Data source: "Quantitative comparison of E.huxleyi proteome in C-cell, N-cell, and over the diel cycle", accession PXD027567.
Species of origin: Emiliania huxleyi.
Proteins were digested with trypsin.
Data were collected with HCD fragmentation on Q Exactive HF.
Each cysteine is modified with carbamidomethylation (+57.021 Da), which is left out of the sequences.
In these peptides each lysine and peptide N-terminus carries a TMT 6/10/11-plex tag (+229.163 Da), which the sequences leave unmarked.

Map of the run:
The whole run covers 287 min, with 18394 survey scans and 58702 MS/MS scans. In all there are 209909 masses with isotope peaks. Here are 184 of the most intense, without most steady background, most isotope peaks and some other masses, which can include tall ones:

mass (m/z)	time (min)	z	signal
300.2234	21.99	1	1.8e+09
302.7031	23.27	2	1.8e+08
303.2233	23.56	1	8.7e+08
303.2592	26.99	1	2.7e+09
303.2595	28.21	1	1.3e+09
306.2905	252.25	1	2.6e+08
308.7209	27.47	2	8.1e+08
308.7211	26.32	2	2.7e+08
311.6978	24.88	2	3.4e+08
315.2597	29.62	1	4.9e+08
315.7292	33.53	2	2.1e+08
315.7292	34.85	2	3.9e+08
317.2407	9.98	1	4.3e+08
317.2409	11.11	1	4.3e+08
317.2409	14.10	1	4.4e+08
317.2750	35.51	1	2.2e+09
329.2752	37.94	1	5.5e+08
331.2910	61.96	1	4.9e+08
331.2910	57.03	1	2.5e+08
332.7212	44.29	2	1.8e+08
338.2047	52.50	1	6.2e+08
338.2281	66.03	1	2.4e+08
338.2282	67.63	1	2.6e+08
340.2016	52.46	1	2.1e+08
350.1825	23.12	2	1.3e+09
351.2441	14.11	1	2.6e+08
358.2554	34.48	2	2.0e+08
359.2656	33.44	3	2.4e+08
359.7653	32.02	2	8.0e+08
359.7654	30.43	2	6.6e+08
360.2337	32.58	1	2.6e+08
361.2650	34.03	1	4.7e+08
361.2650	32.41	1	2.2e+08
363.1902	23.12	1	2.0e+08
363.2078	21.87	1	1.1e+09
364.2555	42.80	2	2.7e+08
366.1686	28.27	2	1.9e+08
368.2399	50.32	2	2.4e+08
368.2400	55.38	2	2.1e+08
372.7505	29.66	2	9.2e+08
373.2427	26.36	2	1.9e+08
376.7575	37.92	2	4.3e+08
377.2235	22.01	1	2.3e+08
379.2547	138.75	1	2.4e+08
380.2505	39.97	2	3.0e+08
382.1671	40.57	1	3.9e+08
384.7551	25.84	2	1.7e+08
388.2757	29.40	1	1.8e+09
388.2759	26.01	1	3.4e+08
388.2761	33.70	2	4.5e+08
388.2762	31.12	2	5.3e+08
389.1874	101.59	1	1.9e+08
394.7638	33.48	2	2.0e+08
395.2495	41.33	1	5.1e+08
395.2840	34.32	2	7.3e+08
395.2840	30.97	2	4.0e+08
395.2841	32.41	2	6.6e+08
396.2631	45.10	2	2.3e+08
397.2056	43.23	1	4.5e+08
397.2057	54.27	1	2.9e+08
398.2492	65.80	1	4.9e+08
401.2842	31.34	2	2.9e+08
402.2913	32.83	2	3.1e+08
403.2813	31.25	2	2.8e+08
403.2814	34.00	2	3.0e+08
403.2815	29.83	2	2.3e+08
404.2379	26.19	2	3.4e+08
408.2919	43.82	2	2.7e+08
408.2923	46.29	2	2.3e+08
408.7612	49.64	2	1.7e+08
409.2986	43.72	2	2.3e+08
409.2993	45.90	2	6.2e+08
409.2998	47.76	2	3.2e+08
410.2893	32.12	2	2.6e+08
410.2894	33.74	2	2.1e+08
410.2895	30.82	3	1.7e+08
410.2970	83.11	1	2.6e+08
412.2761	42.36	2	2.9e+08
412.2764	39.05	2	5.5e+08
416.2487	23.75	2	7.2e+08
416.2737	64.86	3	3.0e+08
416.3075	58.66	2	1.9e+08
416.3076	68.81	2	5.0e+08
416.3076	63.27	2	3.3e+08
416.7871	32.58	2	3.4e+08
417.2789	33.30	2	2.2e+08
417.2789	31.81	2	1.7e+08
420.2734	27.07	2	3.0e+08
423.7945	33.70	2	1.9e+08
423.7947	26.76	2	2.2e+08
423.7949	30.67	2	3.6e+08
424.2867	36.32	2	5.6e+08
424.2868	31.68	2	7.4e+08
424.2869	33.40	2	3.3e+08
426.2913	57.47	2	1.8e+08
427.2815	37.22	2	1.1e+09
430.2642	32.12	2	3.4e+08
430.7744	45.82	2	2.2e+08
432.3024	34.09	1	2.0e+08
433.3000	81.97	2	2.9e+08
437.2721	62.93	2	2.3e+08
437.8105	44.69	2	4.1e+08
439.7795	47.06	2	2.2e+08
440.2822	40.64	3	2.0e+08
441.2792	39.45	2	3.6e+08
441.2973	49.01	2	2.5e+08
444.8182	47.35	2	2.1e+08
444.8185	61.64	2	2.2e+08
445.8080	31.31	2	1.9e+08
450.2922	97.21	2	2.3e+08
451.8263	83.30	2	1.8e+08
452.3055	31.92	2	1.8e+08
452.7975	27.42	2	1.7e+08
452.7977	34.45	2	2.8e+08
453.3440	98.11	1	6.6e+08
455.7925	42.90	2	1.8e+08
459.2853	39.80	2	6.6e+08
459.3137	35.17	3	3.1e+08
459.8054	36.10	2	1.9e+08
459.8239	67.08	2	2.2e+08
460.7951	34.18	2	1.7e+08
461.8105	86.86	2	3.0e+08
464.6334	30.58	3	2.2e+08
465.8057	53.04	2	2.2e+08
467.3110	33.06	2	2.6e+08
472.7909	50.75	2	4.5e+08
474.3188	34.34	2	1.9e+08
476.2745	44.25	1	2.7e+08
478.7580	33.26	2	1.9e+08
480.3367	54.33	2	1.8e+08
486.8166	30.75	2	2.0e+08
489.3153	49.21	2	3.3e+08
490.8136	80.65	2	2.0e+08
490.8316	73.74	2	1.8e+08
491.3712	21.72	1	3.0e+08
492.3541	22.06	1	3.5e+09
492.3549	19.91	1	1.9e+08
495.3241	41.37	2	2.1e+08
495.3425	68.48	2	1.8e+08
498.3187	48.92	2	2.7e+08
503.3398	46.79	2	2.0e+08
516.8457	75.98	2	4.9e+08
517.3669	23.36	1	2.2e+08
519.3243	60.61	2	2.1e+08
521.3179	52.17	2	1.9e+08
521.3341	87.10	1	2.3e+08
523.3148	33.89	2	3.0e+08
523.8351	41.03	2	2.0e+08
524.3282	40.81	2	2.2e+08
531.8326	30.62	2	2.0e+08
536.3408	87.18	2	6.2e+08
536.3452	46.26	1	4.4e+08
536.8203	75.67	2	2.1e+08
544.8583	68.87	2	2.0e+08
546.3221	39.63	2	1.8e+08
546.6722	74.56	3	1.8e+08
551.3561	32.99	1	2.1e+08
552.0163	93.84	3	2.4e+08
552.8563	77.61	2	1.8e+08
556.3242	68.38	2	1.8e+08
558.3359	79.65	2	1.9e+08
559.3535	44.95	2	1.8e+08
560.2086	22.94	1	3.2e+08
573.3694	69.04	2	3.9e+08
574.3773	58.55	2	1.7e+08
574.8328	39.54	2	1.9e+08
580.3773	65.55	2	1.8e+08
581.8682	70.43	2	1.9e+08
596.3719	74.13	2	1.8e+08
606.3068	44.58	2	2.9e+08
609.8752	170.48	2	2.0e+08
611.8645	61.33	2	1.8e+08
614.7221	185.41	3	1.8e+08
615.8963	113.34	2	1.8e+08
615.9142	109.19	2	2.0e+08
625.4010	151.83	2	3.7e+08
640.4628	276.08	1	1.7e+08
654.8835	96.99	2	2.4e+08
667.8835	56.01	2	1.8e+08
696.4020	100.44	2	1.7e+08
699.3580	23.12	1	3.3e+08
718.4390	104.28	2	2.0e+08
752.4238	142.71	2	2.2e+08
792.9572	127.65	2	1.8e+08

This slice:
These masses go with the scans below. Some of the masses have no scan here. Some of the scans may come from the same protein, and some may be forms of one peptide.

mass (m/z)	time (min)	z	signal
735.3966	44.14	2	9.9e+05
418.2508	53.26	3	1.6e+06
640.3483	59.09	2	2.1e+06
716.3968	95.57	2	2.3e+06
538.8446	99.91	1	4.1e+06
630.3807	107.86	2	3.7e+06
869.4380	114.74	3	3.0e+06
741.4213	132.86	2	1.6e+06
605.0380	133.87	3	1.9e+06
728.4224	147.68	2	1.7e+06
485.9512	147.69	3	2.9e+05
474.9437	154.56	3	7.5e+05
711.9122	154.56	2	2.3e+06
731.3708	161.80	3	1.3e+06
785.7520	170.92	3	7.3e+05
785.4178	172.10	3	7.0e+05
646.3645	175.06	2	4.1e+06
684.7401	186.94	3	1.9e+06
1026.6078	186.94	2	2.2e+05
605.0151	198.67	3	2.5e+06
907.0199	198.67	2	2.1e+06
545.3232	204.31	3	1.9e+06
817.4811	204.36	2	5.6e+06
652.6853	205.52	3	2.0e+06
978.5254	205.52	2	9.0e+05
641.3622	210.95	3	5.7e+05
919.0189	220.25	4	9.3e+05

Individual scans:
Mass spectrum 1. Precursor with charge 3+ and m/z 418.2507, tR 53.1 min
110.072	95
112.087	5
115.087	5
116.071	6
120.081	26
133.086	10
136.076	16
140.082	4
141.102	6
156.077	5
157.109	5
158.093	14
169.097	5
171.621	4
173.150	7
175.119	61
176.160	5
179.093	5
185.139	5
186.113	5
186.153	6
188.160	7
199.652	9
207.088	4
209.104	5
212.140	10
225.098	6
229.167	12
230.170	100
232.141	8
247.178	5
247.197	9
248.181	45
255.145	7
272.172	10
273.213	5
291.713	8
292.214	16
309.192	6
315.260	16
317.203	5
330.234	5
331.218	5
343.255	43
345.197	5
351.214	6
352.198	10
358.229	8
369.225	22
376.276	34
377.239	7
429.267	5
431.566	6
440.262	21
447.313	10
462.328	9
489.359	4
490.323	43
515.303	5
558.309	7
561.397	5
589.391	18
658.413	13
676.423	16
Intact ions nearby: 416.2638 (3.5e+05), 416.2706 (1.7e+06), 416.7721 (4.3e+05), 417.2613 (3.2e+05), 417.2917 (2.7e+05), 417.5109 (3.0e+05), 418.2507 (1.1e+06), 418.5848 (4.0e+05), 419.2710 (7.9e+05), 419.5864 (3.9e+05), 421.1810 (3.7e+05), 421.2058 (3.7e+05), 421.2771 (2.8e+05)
Interpreted peaks: y1 175.119, y2 272.172, y3 369.225, y4 440.262, b1 343.255, b2 490.323, b3 589.391, b4 676.423, y1-H2O 157.109, y1-NH3 158.093, y2-NH3 255.145, y3-H2O 351.214, y3-NH3 352.198, b4-H2O 658.413, a1 315.260, a2 462.328, a3 561.397, int AP-CO 141.102, int AP 169.097, int SH-H2O 207.088, int HA 209.104, int SH 225.098, imm H 110.072, imm R-NH3 112.087, imm F 120.081, intact tag 230.170
Hits: {"LFVSHAPPR": "near certain"}
Source protein: Carbamoyl phosphate synthetase (CPS1, R1EDI0)

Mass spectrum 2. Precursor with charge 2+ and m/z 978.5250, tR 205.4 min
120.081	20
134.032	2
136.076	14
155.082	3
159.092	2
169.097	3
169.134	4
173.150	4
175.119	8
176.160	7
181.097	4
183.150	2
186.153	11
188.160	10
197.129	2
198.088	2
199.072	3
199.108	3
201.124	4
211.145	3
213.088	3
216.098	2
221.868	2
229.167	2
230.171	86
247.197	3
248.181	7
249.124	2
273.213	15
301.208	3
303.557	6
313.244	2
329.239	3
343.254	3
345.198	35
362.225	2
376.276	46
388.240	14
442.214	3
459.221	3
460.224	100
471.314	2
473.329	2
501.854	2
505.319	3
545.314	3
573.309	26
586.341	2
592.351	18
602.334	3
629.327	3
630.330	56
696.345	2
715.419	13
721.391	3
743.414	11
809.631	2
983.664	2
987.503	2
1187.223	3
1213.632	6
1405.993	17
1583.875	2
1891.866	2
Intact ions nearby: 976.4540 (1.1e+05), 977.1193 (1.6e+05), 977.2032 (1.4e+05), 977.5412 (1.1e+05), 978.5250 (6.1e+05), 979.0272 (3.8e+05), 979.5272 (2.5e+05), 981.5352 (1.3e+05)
Interpreted peaks: y1 376.276, y2 505.319, y3 592.351, y4 721.391, y8 1213.632, b1 345.198, b2 460.224, b3 573.309, b4 630.330, b5 743.414, b2-H2O 442.214, a3 545.314, a4 602.334, a5 715.419, int PT-H2O 181.097, int LP-CO 183.150, int PT 199.108, int LP 211.145, int TF 249.124, imm F 120.081, intact tag 230.171
Hits: {"DDIGLPTFFESEK": "near certain"}
Source protein: Carbamoyl phosphate synthetase (CPS1, R1EDI0)

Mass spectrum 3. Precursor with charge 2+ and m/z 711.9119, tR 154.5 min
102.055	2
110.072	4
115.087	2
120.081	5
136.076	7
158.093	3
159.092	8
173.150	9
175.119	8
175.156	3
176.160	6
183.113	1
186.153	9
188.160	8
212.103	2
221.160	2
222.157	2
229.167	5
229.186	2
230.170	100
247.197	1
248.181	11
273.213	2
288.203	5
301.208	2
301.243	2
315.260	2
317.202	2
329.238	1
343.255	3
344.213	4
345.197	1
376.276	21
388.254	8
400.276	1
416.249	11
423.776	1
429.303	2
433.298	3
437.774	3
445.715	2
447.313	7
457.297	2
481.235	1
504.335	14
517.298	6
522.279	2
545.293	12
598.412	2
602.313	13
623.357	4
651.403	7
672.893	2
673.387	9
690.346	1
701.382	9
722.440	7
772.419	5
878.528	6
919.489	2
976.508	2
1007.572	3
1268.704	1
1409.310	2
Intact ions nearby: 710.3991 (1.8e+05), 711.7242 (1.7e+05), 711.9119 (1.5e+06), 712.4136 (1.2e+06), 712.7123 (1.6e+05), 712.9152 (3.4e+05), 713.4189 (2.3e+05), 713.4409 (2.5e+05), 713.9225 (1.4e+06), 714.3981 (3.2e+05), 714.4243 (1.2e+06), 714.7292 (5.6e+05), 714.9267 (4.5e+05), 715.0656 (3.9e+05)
Interpreted peaks: y1 376.276, y2 447.313, y3 504.335, y4 651.403, y5 722.440, y7 878.528, y8 1007.572, b1 416.249, b2 545.293, b3 602.313, b4 701.382, b5 772.419, b6 919.489, b7 976.508, y2-H2O 429.303, a1 388.254, a2 517.298, a4 673.387, imm E 102.055, imm F 120.081, imm W 159.092, intact tag 230.170
Hits: {"WEGVAFGAK": "near certain"}
Source protein: Carbamoyl phosphate synthetase (CPS1, R1EDI0)

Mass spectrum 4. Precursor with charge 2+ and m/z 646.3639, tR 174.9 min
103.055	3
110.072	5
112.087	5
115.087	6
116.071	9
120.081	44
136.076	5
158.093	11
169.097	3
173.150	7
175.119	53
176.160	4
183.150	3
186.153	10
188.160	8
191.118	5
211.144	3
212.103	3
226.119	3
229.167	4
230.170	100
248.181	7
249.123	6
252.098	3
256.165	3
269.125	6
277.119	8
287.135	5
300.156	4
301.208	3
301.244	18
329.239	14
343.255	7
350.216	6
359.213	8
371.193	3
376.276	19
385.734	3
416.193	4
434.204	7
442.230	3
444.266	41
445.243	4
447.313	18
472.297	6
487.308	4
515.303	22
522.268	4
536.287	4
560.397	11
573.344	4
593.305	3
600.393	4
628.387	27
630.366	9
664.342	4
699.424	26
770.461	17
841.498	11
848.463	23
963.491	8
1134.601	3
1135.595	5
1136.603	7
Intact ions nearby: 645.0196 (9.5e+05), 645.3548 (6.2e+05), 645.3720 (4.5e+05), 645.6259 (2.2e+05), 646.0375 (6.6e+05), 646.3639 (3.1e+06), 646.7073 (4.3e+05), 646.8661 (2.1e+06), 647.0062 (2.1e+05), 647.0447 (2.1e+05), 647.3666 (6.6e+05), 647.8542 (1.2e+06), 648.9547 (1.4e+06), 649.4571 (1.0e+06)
Interpreted peaks: y1 175.119, y4 522.268, y5 593.305, y6 664.342, y8 848.463, y9 963.491, b1 329.239, b2 444.266, b3 515.303, b4 628.387, b5 699.424, b6 770.461, b7 841.498, y1-NH3 158.093, y2-NH3 287.135, y3-NH3 434.204, a1 301.244, a3 487.308, a4 600.393, int FE-CO 249.123, int ALA 256.165, int FE 277.119, int DAL 300.156, int DALA 371.193, imm R-NH3 112.087, imm F 120.081, intact tag 230.170
Hits: {"VDALAAAFER": "near certain"}
Source protein: Carbamoyl phosphate synthetase (CPS1, R1EDI0)

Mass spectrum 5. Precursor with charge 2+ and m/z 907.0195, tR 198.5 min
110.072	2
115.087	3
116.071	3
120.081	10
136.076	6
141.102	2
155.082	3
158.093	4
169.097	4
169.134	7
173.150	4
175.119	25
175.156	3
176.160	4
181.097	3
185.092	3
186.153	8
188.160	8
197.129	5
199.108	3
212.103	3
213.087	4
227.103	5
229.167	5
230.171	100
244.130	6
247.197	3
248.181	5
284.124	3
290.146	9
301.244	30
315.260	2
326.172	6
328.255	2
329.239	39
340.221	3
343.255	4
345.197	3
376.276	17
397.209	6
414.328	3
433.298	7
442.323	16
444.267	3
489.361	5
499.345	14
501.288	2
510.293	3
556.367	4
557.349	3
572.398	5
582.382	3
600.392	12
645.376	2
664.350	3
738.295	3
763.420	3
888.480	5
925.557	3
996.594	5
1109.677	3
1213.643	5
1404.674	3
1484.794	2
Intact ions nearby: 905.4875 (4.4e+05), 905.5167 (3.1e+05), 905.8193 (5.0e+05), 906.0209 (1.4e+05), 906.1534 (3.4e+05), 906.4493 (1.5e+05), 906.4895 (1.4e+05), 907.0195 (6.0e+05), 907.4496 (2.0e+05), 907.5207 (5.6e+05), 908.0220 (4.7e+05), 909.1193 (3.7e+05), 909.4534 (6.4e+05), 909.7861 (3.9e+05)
Interpreted peaks: y1 175.119, y2 290.146, y8 888.480, y11 1213.643, y14 1484.794, b1 329.239, b2 442.323, b3 499.345, b4 600.392, b7 925.557, b8 996.594, b9 1109.677, y1-NH3 158.093, b4-H2O 582.382, a1 301.244, a2 414.328, a4 572.398, int PVE 326.172, int PVEA 397.209, int PVEAI 510.293, intact tag 230.171
Hits: {"VLGTPVEAIIATEDR": "near certain"}
Source protein: Carbamoyl phosphate synthetase (CPS1, R1EDI0)

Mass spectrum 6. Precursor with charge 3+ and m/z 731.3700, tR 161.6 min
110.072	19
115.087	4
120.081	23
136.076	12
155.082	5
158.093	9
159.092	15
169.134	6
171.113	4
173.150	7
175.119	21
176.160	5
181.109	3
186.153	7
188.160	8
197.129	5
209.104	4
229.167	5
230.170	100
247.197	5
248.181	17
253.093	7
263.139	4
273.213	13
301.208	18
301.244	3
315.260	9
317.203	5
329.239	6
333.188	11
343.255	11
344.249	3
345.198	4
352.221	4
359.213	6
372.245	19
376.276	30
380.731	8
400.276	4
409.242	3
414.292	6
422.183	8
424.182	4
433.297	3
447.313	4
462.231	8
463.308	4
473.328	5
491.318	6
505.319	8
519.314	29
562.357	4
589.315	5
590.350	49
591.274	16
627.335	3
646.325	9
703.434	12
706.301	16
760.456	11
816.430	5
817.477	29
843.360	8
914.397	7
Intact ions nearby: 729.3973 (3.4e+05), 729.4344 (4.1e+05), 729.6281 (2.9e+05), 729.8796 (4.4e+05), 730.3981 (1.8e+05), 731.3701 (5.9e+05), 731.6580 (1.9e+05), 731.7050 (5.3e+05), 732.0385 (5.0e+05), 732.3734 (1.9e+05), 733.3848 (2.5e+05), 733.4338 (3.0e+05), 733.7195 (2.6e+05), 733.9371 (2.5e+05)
Interpreted peaks: y1 175.119, y3 333.188, y4 462.231, y5 591.274, y6 706.301, y7 843.360, y7(2+) 422.183, y8 914.397, b1 301.208, b2 372.245, b3 519.314, b4 590.350, b5 703.434, b6 760.456, b7 817.477, y1-NH3 158.093, a1 273.213, a2 344.249, a3 491.318, a4 562.357, int LG 171.113, int AH-CO 181.109, int AH 209.104, int HD 253.093, imm H 110.072, imm F 120.081, intact tag 230.170
Hits: {"AAFALGGLGSGFAHDEESAR": "near certain"}
Source protein: a variant or close relative of Carbamoyl phosphate synthetase (CPS1, R1EDI0)

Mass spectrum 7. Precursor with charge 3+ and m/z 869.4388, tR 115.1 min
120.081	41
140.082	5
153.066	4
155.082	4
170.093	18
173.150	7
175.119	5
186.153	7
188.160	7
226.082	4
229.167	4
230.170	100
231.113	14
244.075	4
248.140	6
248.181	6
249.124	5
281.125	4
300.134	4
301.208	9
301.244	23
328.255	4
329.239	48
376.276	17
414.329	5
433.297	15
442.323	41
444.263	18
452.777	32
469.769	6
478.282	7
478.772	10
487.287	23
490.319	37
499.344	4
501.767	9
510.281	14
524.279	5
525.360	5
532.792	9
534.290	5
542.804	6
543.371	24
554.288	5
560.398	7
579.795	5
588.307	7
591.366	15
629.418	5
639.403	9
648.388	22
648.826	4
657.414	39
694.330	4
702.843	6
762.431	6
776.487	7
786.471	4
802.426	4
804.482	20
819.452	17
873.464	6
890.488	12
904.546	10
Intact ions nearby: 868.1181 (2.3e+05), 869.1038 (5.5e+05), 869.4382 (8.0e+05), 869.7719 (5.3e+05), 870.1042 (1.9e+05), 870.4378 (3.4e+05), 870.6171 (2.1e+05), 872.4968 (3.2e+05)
Interpreted peaks: no assignments
Hits: no peptide assigned

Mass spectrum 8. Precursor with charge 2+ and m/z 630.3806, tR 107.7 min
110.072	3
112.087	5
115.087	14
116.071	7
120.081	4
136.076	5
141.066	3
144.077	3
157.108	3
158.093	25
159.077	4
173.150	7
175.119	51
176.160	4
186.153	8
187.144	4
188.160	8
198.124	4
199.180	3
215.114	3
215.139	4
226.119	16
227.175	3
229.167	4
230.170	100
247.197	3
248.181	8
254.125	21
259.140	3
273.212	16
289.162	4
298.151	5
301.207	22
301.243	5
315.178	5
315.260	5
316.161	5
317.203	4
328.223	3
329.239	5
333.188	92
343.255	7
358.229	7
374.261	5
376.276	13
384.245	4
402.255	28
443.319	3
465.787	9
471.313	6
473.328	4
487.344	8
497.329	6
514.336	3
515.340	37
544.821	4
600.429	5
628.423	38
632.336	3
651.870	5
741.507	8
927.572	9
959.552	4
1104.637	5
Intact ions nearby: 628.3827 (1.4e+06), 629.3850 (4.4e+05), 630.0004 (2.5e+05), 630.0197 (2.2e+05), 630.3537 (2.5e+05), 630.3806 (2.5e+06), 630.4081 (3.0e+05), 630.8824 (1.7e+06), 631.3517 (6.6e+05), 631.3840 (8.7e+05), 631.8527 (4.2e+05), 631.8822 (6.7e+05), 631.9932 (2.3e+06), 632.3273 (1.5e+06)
Interpreted peaks: y1 175.119, y3 333.188, y6 632.336, y9 959.552, b1 301.207, b2 402.255, b3 515.340, b4 628.423, b5 741.507, b7 927.572, y1-H2O 157.108, y1-NH3 158.093, y2-NH3 259.140, y3-H2O 315.178, y3-NH3 316.161, b2-H2O 384.245, b3-H2O 497.329, a1 273.212, a2 374.261, a3 487.344, a4 600.429, int GT-H2O 141.066, int GT 159.077, int TL-CO 187.144, int LI-CO 199.180, int TL 215.139, int LI 227.175, int TLI 328.223, imm R-NH3 112.087, intact tag 230.170
Hits: {"ATLILADGTR": "near certain"}
Source protein: Carbamoyl phosphate synthetase (CPS1, R1EDI0)

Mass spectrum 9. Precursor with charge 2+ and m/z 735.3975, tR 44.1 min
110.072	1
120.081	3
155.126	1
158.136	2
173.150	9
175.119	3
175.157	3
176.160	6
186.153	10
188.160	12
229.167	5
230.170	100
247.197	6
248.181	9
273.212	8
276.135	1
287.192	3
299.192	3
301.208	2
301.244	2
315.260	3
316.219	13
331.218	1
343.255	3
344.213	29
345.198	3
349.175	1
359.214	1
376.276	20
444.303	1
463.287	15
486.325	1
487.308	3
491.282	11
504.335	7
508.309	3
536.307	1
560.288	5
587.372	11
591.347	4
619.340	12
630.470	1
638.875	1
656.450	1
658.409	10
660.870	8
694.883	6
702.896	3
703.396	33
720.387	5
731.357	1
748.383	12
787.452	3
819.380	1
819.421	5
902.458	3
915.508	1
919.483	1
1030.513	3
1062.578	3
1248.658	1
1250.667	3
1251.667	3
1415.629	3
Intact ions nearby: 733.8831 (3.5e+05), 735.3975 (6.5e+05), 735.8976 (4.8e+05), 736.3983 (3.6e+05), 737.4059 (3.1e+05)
Interpreted peaks: y1 376.276, y2 504.335, b1 344.213, b2 491.282, b3 619.340, b4 748.383, b5 819.421, y2-H2O 486.325, y2-NH3 487.308, y3-CH4SO 587.372, y4-CH4SO 658.409, y5-CH4SO 787.452, y6-CH4SO 915.508, y7-CH4SO 1062.578, b4-NH3 731.357, b6-CH4SO 902.458, b7-CH4SO 1030.513, a1 316.219, a2 463.287, a3 591.347, a4 720.387, prec-CH4SO(2+) 703.396, imm F 120.081, intact tag 230.170
Hits: {"NFQEAM[Oxidation]QK": "very likely"}
Source protein: Carbamoyl phosphate synthetase (CPS1, R1EDI0)

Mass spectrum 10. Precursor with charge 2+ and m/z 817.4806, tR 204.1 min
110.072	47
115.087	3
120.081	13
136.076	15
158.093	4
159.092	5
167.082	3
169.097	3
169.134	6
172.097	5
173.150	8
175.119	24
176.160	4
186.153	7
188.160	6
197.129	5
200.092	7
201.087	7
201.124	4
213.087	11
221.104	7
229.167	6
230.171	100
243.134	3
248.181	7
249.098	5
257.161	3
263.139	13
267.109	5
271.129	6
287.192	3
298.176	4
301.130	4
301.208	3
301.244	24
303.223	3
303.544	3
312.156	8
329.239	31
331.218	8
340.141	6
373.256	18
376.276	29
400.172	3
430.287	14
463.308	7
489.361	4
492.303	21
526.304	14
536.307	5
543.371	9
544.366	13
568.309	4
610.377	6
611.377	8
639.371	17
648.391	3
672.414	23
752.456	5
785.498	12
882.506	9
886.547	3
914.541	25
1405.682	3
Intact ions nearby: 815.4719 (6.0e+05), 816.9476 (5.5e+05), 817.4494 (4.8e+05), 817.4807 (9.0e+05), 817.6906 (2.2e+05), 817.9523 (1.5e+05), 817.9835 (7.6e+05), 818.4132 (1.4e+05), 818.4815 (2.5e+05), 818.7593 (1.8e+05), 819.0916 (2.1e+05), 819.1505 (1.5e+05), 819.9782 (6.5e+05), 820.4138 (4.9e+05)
Interpreted peaks: y1 175.119, y3 373.256, y8 882.506, b1 329.239, b2 492.303, b3 639.371, b4 752.456, y1-NH3 158.093, y2-NH3 257.161, y5-NH3 568.309, a1 301.244, a3 611.377, int PVT 298.176, int PDV 312.156, imm F 120.081, imm Y 136.076, intact tag 230.171
Hits: {"VYFLPVTPDVVR": "near certain"}
Source protein: Carbamoyl phosphate synthetase (CPS1, R1EDI0)

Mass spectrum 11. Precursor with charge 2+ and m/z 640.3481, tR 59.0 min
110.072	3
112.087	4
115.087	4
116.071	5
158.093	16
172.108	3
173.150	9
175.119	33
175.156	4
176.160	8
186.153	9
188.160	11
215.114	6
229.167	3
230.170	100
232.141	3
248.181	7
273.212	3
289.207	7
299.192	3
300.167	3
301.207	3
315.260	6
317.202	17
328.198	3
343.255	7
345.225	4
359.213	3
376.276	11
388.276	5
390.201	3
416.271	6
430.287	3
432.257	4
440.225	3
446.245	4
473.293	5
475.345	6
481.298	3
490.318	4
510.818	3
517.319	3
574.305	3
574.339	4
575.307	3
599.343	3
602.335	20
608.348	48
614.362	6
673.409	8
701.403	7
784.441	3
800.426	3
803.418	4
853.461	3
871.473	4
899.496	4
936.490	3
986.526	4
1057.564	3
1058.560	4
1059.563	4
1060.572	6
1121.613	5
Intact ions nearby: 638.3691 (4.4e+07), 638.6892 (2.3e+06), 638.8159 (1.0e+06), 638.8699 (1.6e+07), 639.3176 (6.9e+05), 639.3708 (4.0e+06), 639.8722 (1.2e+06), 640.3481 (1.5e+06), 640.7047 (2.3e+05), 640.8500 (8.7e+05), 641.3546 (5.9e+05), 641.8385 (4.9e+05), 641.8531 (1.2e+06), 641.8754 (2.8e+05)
Interpreted peaks: y1 175.119, y2 232.141, y3 345.225, y4 432.257, b1 317.202, b2 416.271, b3 473.293, b4 602.335, b5 701.403, y1-NH3 158.093, y2-NH3 215.114, y3-NH3 328.198, y6-CH4SO 614.362, y8-CH4SO 800.426, y9-CH4SO 899.496, b6-CH4SO 784.441, b7-CH4SO 871.473, a1 289.207, a2 388.276, a4 574.339, a5 673.409, prec-CH4SO(2+) 608.348, imm R-NH3 112.087, intact tag 230.170
Hits: {"SVGEVM[Oxidation]SIGR": "near certain"}
Source protein: Carbamoyl phosphate synthetase (CPS1, R1EDI0)

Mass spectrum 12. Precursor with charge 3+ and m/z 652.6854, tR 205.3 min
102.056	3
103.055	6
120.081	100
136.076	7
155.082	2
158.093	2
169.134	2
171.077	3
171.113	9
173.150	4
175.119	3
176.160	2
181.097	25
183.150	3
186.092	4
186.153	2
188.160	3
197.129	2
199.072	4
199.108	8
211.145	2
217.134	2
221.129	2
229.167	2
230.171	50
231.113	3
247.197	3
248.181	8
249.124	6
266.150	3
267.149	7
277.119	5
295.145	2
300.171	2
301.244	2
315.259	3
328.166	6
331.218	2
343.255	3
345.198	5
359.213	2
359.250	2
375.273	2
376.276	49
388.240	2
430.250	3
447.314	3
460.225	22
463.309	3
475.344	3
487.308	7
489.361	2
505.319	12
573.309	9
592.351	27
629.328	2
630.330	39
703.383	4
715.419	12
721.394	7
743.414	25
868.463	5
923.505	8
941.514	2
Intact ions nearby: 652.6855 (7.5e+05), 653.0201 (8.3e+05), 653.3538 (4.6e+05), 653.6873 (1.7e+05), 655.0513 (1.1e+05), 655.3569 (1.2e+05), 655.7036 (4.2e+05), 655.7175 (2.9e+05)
The same neutral mass as scan 2, in a different charge state and at about the same time. Recurring here: that scan's b2, b3, b4, b5, y1, y2, y3 and y4.
Interpreted peaks: y1 376.276, y2 505.319, y3 592.351, y4 721.394, y5 868.463, b1 345.198, b2 460.225, b3 573.309, b4 630.330, b5 743.414, b7 941.514, y1-NH3 359.250, y2-H2O 487.308, y4-H2O 703.383, b7-H2O 923.505, a5 715.419, int IG 171.113, int PT-H2O 181.097, int LP-CO 183.150, int PT 199.108, int LP 211.145, int TF-CO 221.129, int TF-H2O 231.113, int TF 249.124, int FF-CO 267.149, int FE 277.119, int FF 295.145, imm E 102.056, imm F 120.081, intact tag 230.171
Hits: {"DDIGLPTFFESEK": "near certain"}
Source protein: Carbamoyl phosphate synthetase (CPS1, R1EDI0)

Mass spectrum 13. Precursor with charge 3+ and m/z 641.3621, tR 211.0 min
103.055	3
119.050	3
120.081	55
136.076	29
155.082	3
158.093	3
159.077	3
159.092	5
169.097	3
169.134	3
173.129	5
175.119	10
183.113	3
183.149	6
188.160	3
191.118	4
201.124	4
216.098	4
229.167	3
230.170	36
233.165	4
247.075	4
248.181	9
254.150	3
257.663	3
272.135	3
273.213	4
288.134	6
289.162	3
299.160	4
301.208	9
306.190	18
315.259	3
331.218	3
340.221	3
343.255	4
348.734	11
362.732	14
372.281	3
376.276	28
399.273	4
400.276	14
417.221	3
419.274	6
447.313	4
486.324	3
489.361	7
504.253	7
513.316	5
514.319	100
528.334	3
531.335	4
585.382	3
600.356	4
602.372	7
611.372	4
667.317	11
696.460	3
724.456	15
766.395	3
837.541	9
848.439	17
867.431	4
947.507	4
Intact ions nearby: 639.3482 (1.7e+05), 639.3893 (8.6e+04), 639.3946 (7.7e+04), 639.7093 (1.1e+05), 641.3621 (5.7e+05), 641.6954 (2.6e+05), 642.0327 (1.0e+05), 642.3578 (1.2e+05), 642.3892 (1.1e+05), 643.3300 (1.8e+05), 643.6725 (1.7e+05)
Interpreted peaks: y1 175.119, y2 289.162, y3 417.221, y4 504.253, y5 667.317, y7 867.431, b1 301.208, b2 400.276, b3 514.319, b4 611.372, b5 724.456, b6 837.541, y1-NH3 158.093, y2-NH3 272.135, a1 273.213, a2 372.281, a3 486.324, a5 696.460, int AS 159.077, int SL-CO 173.129, int SL-H2O 183.113, int SL 201.124, int SQ 216.098, imm F 120.081, imm Y 136.076, intact tag 230.170
Hits: {"AVNPLLFASLYSQNR": "near certain"}
Source protein: Thymidylate kinase (TYMK, R1D8U4)

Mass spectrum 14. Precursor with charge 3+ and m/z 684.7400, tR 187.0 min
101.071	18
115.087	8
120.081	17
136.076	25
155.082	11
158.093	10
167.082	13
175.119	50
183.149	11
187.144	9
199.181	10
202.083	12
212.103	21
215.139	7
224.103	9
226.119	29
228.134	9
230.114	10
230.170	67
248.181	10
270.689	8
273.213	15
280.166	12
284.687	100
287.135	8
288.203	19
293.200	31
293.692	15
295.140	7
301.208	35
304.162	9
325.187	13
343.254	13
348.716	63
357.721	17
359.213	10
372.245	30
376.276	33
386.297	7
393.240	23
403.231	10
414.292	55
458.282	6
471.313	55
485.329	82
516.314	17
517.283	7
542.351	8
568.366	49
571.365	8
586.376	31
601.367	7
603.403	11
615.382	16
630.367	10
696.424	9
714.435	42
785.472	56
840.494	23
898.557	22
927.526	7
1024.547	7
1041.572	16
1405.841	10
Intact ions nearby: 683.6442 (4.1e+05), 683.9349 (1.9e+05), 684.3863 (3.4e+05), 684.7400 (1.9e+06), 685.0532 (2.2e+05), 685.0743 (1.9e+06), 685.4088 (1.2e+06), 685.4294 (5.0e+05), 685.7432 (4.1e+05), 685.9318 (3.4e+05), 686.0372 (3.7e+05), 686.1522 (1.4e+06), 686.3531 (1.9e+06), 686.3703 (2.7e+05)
Interpreted peaks: y1 175.119, y2 304.162, y3 403.231, y4 516.314, y5 615.382, y7 840.494, y8 927.526, y9 1041.572, b1 301.208, b2 414.292, b3 485.329, b4 586.376, b5 714.435, b6 785.472, b7 898.557, y1-NH3 158.093, y2-NH3 287.135, y9-NH3 1024.547, b4-H2O 568.366, b5-H2O 696.424, a1 273.213, a2 386.297, int NS 202.083, int TQ-H2O 212.103, int PQ 226.119, int IN 228.134, int TQ 230.114, int PQV 325.187, imm Q 101.071, intact tag 230.170
Hits: {"ALATQALINSPQVLVER": "near certain"}
Source protein: Carbamoyl phosphate synthetase (CPS1, R1EDI0)

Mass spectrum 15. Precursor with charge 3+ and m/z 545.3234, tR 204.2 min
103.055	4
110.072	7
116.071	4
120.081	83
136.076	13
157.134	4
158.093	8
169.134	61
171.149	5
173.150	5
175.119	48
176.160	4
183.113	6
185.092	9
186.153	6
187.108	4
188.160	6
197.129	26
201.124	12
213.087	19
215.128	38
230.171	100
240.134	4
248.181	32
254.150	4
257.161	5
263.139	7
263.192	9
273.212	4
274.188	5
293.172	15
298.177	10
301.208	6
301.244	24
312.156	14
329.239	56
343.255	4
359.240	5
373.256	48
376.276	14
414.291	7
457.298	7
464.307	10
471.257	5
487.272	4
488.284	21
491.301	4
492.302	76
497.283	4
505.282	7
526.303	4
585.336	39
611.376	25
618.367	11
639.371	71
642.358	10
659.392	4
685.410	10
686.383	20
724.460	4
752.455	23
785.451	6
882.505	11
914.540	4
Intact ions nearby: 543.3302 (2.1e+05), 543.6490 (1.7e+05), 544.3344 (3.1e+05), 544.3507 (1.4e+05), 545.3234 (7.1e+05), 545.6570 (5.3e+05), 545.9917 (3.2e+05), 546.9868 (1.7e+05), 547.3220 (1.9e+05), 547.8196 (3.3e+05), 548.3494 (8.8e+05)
Same neutral mass as scan 10, at another charge and at about the same time. Recurring here: scan 10's b1, b2, b3, b4, y1, y3 and y8.
Interpreted peaks: y1 175.119, y2 274.188, y3 373.256, y4 488.284, y5 585.336, y5(2+) 293.172, y6 686.383, y7 785.451, y8 882.505, b1 329.239, b2 492.302, b3 639.371, b4 752.455, y1-NH3 158.093, y2-NH3 257.161, y4-NH3 471.257, a1 301.244, a2 464.307, a3 611.376, a4 724.460, int PV-CO 169.134, int VT-H2O 183.113, int PD-CO 185.092, int PV 197.129, int VT 201.124, int PD 213.087, int PVT 298.177, int PDV 312.156, imm F 120.081, imm Y 136.076, intact tag 230.171
Hits: {"VYFLPVTPDVVR": "near certain"}
Source protein: Carbamoyl phosphate synthetase (CPS1, R1EDI0)

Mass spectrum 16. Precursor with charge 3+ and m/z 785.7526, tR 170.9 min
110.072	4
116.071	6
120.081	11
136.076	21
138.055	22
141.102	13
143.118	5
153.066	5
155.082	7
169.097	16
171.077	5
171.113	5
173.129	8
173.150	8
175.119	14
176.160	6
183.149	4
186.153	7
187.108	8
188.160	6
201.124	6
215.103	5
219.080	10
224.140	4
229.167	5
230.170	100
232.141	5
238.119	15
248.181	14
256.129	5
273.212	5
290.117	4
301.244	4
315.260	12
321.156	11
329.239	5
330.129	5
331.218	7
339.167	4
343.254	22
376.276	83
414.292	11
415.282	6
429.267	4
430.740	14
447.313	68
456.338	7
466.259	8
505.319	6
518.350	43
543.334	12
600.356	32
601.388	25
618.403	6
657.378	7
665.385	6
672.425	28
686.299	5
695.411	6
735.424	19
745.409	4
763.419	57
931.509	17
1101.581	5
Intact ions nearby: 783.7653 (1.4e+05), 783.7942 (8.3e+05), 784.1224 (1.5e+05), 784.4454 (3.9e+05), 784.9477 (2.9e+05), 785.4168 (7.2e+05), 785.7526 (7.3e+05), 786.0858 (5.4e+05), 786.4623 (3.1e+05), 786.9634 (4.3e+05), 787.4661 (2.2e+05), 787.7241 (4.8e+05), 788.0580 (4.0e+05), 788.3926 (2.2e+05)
Interpreted peaks: y1 376.276, y2 447.313, y3 518.350, y4 665.385, b1 343.254, b2 414.292, b3 543.334, b4 600.356, b5 763.419, b7 931.509, y4-CH4SO 601.388, y5-CH4SO 672.425, b5-H2O 745.409, b9-H2O 1101.581, a1 315.260, a5 735.424, int PA-CO 141.102, int AV-CO 143.118, int PA 169.097, int AV 171.113, int TV-CO 173.129, int VD-CO 187.108, int TV 201.124, int VD 215.103, int AM[Oxidation] 219.080, int PAS-H2O 238.119, int PAS 256.129, int AM[Oxidation]A 290.117, int VDD 330.129, imm Y 136.076, intact tag 230.170
Hits: {"IAEGYPASTVDDAVAM[Oxidation]AAK picked at isotope +1": "near certain"}
Source protein: Carbamoyl phosphate synthetase (CPS1, R1EDI0)

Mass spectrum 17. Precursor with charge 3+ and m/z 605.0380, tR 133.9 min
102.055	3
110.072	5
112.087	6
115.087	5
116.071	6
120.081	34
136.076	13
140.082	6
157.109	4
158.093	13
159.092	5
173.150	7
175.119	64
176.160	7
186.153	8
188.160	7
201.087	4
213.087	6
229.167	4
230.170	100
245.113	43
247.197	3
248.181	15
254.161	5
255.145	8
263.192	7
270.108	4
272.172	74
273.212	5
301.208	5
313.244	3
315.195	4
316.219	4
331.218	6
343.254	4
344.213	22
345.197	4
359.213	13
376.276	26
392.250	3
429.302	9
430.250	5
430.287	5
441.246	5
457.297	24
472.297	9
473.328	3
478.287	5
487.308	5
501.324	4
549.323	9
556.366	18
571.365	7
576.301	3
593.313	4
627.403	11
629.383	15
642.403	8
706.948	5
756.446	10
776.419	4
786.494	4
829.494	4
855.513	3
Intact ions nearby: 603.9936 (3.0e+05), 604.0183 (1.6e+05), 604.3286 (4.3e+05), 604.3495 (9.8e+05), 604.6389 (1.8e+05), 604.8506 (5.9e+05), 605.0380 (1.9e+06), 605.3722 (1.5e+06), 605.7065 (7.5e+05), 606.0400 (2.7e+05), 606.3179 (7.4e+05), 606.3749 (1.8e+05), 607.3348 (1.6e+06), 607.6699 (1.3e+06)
Interpreted peaks: y1 175.119, y2 272.172, b1 344.213, b2 457.297, b3 556.366, b4 627.403, b5 756.446, b6 855.513, b9(2+) 706.948, y1-H2O 157.109, y1-NH3 158.093, y2-H2O 254.161, y2-NH3 255.145, a1 316.219, a2 429.302, imm E 102.055, imm R-NH3 112.087, intact tag 230.170
Hits: {"NLVAEVSLKEPR": "near certain"}
Source protein: Carbamoyl phosphate synthetase (CPS1, R1EDI0)

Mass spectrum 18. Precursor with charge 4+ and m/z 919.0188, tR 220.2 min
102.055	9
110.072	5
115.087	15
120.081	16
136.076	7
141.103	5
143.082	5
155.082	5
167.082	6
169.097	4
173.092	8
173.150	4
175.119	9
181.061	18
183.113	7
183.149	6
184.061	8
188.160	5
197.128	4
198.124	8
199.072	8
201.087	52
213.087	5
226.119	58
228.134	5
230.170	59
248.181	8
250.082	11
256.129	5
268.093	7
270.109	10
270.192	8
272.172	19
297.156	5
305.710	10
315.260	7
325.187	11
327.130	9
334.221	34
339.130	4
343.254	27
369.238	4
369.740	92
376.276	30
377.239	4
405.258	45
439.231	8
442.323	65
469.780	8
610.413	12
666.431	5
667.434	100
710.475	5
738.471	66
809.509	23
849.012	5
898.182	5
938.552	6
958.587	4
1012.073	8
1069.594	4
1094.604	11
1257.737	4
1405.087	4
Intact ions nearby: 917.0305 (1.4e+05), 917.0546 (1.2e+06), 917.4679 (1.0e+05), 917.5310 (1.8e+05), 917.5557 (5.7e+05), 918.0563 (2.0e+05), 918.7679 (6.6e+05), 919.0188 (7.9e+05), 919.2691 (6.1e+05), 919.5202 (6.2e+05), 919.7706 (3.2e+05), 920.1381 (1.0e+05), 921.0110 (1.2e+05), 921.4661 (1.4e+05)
Interpreted peaks: y1 175.119, y2 272.172, y6 958.587, y9 1257.737, y13(2+) 849.012, y16(2+) 1012.073, b1 343.254, b2 442.323, b4 610.413, b5 667.434, b6 738.471, b7 809.509, b8 938.552, b10-H2O 1094.604, a1 315.260, a6 710.475, int PAG 226.119, int PAGA 297.156, int VPQ 325.187, int PND 327.130, int PQVN 439.231, imm E 102.055, intact tag 230.170
Hits: {"IVPAGAAESSVPQVNPNDLNLVAEVSLKEPR picked at isotope +1": "very likely"}
Source protein: Carbamoyl phosphate synthetase (CPS1, R1EDI0)

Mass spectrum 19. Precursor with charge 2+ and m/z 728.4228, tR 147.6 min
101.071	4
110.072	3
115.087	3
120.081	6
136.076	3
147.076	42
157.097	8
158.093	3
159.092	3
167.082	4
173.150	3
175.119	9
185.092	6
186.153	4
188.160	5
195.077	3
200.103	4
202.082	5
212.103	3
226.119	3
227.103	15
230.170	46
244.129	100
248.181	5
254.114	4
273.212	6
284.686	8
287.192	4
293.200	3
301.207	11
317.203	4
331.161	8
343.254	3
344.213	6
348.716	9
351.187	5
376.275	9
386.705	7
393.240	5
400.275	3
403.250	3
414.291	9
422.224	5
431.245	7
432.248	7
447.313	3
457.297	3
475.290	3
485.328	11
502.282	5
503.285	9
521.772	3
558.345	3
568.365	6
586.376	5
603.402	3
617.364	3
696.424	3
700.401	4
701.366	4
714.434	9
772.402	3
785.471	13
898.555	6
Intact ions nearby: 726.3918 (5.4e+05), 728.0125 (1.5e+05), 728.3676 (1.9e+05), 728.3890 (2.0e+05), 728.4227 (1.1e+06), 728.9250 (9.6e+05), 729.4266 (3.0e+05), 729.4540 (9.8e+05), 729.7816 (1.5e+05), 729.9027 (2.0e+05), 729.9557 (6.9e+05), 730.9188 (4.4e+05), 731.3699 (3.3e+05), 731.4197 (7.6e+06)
Compared with scan 14, the neutral mass is about 596.37 Da lighter. Shared peaks include that scan's b1, b2, b3, b4, b5, b6 and b7. Shifted by that mass: scan 14's y7 to 244.129 (y2 here), y8 to 331.161 (y3 here).
Interpreted peaks: y1 147.076, y2 244.129, y3 331.161, b1 301.207, b2 414.291, b3 485.328, b4 586.376, b5 714.434, b6 785.471, b7 898.555, y2-H2O 226.119, y2-NH3 227.103, b4-H2O 568.365, b5-H2O 696.424, a1 273.212, int SP-CO 157.097, int SP-H2O 167.082, int SP 185.092, int QA 200.103, int NS 202.082, imm Q 101.071, intact tag 230.170
Hits: {"ALATQALINSPQ": "near certain"}
Source protein: Carbamoyl phosphate synthetase (CPS1, R1EDI0)

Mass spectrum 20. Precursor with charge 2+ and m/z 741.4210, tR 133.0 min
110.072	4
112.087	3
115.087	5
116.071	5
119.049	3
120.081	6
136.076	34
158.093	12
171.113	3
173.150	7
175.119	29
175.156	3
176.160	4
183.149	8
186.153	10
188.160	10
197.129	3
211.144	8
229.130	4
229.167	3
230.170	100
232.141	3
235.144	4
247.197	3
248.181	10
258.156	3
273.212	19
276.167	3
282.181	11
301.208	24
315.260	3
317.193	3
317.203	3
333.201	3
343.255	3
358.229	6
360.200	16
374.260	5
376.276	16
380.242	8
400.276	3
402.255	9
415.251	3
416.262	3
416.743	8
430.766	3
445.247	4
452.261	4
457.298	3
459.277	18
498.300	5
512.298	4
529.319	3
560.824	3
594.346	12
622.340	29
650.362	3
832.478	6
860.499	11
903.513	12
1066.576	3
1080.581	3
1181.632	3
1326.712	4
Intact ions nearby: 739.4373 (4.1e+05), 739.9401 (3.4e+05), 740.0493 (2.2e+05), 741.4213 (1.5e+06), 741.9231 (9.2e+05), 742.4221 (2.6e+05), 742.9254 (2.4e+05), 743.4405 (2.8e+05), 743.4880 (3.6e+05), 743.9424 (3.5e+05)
Interpreted peaks: y1 175.119, y3 317.193, y4 416.262, y6 650.362, y8 860.499, y10 1080.581, y11 1181.632, b1 301.208, b2 402.255, b3 459.277, b4 622.340, b6 832.478, b7 903.513, b8 1066.576, y1-NH3 158.093, y2-NH3 229.130, a1 273.212, a2 374.260, a4 594.346, int VA 171.113, int PL-CO 183.149, int PL 211.144, int PLA 282.181, int YPLA 445.247, imm R-NH3 112.087, imm Y 136.076, intact tag 230.170
Hits: {"ATGYPLAYVAAR": "near certain"}
Source protein: Carbamoyl phosphate synthetase (CPS1, R1EDI0)

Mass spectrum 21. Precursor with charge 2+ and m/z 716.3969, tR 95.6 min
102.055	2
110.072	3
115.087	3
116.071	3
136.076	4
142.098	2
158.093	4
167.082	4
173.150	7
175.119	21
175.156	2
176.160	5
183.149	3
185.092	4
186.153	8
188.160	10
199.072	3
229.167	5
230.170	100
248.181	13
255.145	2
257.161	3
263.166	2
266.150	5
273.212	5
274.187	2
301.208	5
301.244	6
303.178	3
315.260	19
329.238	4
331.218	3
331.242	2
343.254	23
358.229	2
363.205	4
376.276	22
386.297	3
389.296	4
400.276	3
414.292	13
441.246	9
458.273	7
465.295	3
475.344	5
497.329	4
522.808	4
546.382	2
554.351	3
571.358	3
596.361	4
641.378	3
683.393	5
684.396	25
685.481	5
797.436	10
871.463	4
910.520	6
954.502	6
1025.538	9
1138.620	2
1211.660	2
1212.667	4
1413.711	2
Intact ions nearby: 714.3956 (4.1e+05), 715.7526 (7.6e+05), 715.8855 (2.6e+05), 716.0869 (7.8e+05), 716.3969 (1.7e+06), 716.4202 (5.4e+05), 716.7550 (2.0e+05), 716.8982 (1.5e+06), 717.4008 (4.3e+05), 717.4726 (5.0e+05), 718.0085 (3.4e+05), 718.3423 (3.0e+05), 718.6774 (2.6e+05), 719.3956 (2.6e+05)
Interpreted peaks: y1 175.119, y2 274.187, y4 458.273, y5 571.358, y8 871.463, b1 343.254, b2 414.292, y1-NH3 158.093, y2-NH3 257.161, y4-NH3 441.246, y9-CH4SO 954.502, y10-CH4SO 1025.538, b3-CH4SO 497.329, b4-CH4SO 554.351, b5-CH4SO 683.393, b6-CH4SO 797.436, b7-CH4SO 910.520, a1 315.260, a2 386.297, prec-CH4SO(2+) 684.396, imm E 102.055, intact tag 230.170
Hits: {"LAM[Oxidation]GENLPSVR": "very likely"}
Source protein: Carbamoyl phosphate synthetase (CPS1, R1EDI0)

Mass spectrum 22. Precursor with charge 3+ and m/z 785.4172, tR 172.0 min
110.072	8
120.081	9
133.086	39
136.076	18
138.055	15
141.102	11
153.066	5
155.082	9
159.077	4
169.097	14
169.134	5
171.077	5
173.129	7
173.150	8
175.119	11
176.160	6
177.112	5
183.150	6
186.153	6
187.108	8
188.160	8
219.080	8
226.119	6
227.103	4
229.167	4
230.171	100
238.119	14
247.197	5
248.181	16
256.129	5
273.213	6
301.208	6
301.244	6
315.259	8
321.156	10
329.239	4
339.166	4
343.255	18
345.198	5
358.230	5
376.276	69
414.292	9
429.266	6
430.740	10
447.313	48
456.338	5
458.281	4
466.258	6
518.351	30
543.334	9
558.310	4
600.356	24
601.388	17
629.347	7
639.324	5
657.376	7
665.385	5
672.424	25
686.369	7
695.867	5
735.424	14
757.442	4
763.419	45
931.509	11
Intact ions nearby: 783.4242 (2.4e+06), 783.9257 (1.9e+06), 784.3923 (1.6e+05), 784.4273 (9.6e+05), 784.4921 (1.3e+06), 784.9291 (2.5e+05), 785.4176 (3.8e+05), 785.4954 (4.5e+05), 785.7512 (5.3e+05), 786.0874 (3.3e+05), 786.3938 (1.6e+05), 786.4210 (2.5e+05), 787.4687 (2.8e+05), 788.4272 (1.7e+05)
Interpreted peaks: y1 376.276, y2 447.313, y3 518.351, y4 665.385, b1 343.255, b2 414.292, b3 543.334, b4 600.356, b5 763.419, b7 931.509, y4-CH4SO 601.388, y5-CH4SO 672.424, a1 315.259, a5 735.424, int PAS-H2O 238.119, int PAS 256.129, imm Y 136.076, intact tag 230.171
Hits: {"IAEGYPASTVDDAVAM[Oxidation]AAK": "near certain"}
Source protein: Carbamoyl phosphate synthetase (CPS1, R1EDI0)

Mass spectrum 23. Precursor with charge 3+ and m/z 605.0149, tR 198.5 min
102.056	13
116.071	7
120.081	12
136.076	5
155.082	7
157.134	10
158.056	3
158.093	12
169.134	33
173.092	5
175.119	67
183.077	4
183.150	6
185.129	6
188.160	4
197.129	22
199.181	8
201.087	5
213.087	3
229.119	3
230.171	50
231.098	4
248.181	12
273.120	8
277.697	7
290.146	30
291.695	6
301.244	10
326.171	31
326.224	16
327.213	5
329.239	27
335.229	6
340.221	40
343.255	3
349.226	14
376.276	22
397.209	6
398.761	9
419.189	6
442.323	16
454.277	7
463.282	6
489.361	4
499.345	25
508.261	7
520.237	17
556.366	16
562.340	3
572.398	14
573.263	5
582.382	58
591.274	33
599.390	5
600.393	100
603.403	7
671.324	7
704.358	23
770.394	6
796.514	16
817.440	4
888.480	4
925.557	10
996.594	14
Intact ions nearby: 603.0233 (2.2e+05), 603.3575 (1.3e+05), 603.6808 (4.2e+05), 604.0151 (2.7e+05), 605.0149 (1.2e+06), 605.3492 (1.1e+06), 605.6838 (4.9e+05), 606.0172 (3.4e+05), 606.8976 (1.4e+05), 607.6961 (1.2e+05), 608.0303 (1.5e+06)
The same neutral mass as scan 5, in a different charge state and at about the same time. Shared peaks include scan 5's b2, b3, b4, b7, b8, y1, y2 and y8.
Interpreted peaks: y1 175.119, y2 290.146, y3 419.189, y4 520.237, y5 591.274, y6 704.358, y7 817.440, y8 888.480, b1 329.239, b2 442.323, b3 499.345, b4 600.393, b6 796.514, b7 925.557, b8 996.594, y1-NH3 158.093, y2-NH3 273.120, y5-H2O 573.263, b4-H2O 582.382, a1 301.244, a4 572.398, int AT-H2O 155.082, int AI-CO 157.134, int PV-CO 169.134, int AT 173.092, int EA-H2O 183.077, int AI 185.129, int PV 197.129, int EA 201.087, int TE-H2O 213.087, int VE 229.119, int TE 231.098, int PVE 326.171, int PVEA 397.209, imm E 102.056, intact tag 230.171
Hits: {"VLGTPVEAIIATEDR": "near certain"}
Source protein: Carbamoyl phosphate synthetase (CPS1, R1EDI0)

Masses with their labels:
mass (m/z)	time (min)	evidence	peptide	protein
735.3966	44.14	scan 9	NFQEAM[Oxidation]QK	CPS1
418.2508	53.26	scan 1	LFVSHAPPR	CPS1
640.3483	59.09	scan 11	SVGEVM[Oxidation]SIGR	CPS1
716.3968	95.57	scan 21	LAM[Oxidation]GENLPSVR	CPS1
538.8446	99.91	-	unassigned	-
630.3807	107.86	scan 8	ATLILADGTR	CPS1
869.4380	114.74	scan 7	unassigned	-
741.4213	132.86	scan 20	ATGYPLAYVAAR	CPS1
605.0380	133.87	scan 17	NLVAEVSLKEPR	CPS1
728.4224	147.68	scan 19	ALATQALINSPQ	CPS1
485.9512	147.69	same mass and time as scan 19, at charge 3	ALATQALINSPQ	CPS1
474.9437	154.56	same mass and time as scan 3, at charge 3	WEGVAFGAK	CPS1
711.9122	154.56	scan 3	WEGVAFGAK	CPS1
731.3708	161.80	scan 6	AAFALGGLGSGFAHDEESAR	a variant or close relative of CPS1
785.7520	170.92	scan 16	IAEGYPASTVDDAVAM[Oxidation]AAK picked at isotope +1	CPS1
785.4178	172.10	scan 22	IAEGYPASTVDDAVAM[Oxidation]AAK	CPS1
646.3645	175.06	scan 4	VDALAAAFER	CPS1
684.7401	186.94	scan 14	ALATQALINSPQVLVER	CPS1
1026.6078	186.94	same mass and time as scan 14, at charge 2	ALATQALINSPQVLVER	CPS1
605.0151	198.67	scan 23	VLGTPVEAIIATEDR	CPS1
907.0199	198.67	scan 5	VLGTPVEAIIATEDR	CPS1
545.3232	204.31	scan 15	VYFLPVTPDVVR	CPS1
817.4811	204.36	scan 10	VYFLPVTPDVVR	CPS1
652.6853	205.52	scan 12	DDIGLPTFFESEK	CPS1
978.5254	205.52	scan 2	DDIGLPTFFESEK	CPS1
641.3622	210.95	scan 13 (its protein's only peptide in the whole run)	AVNPLLFASLYSQNR	TYMK (rests on one peptide)
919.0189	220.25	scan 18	IVPAGAAESSVPQVNPNDLNLVAEVSLKEPR picked at isotope +1	CPS1

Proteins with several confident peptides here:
- Scans 1, 2, 3, 4, 5, 6, 8, 9, 10, 11, 12, 14, 15, 16, 17, 18, 19, 20, 21, 22 and 23: 17 peptides of Carbamoyl phosphate synthetase (CPS1, R1EDI0) or of its close relatives.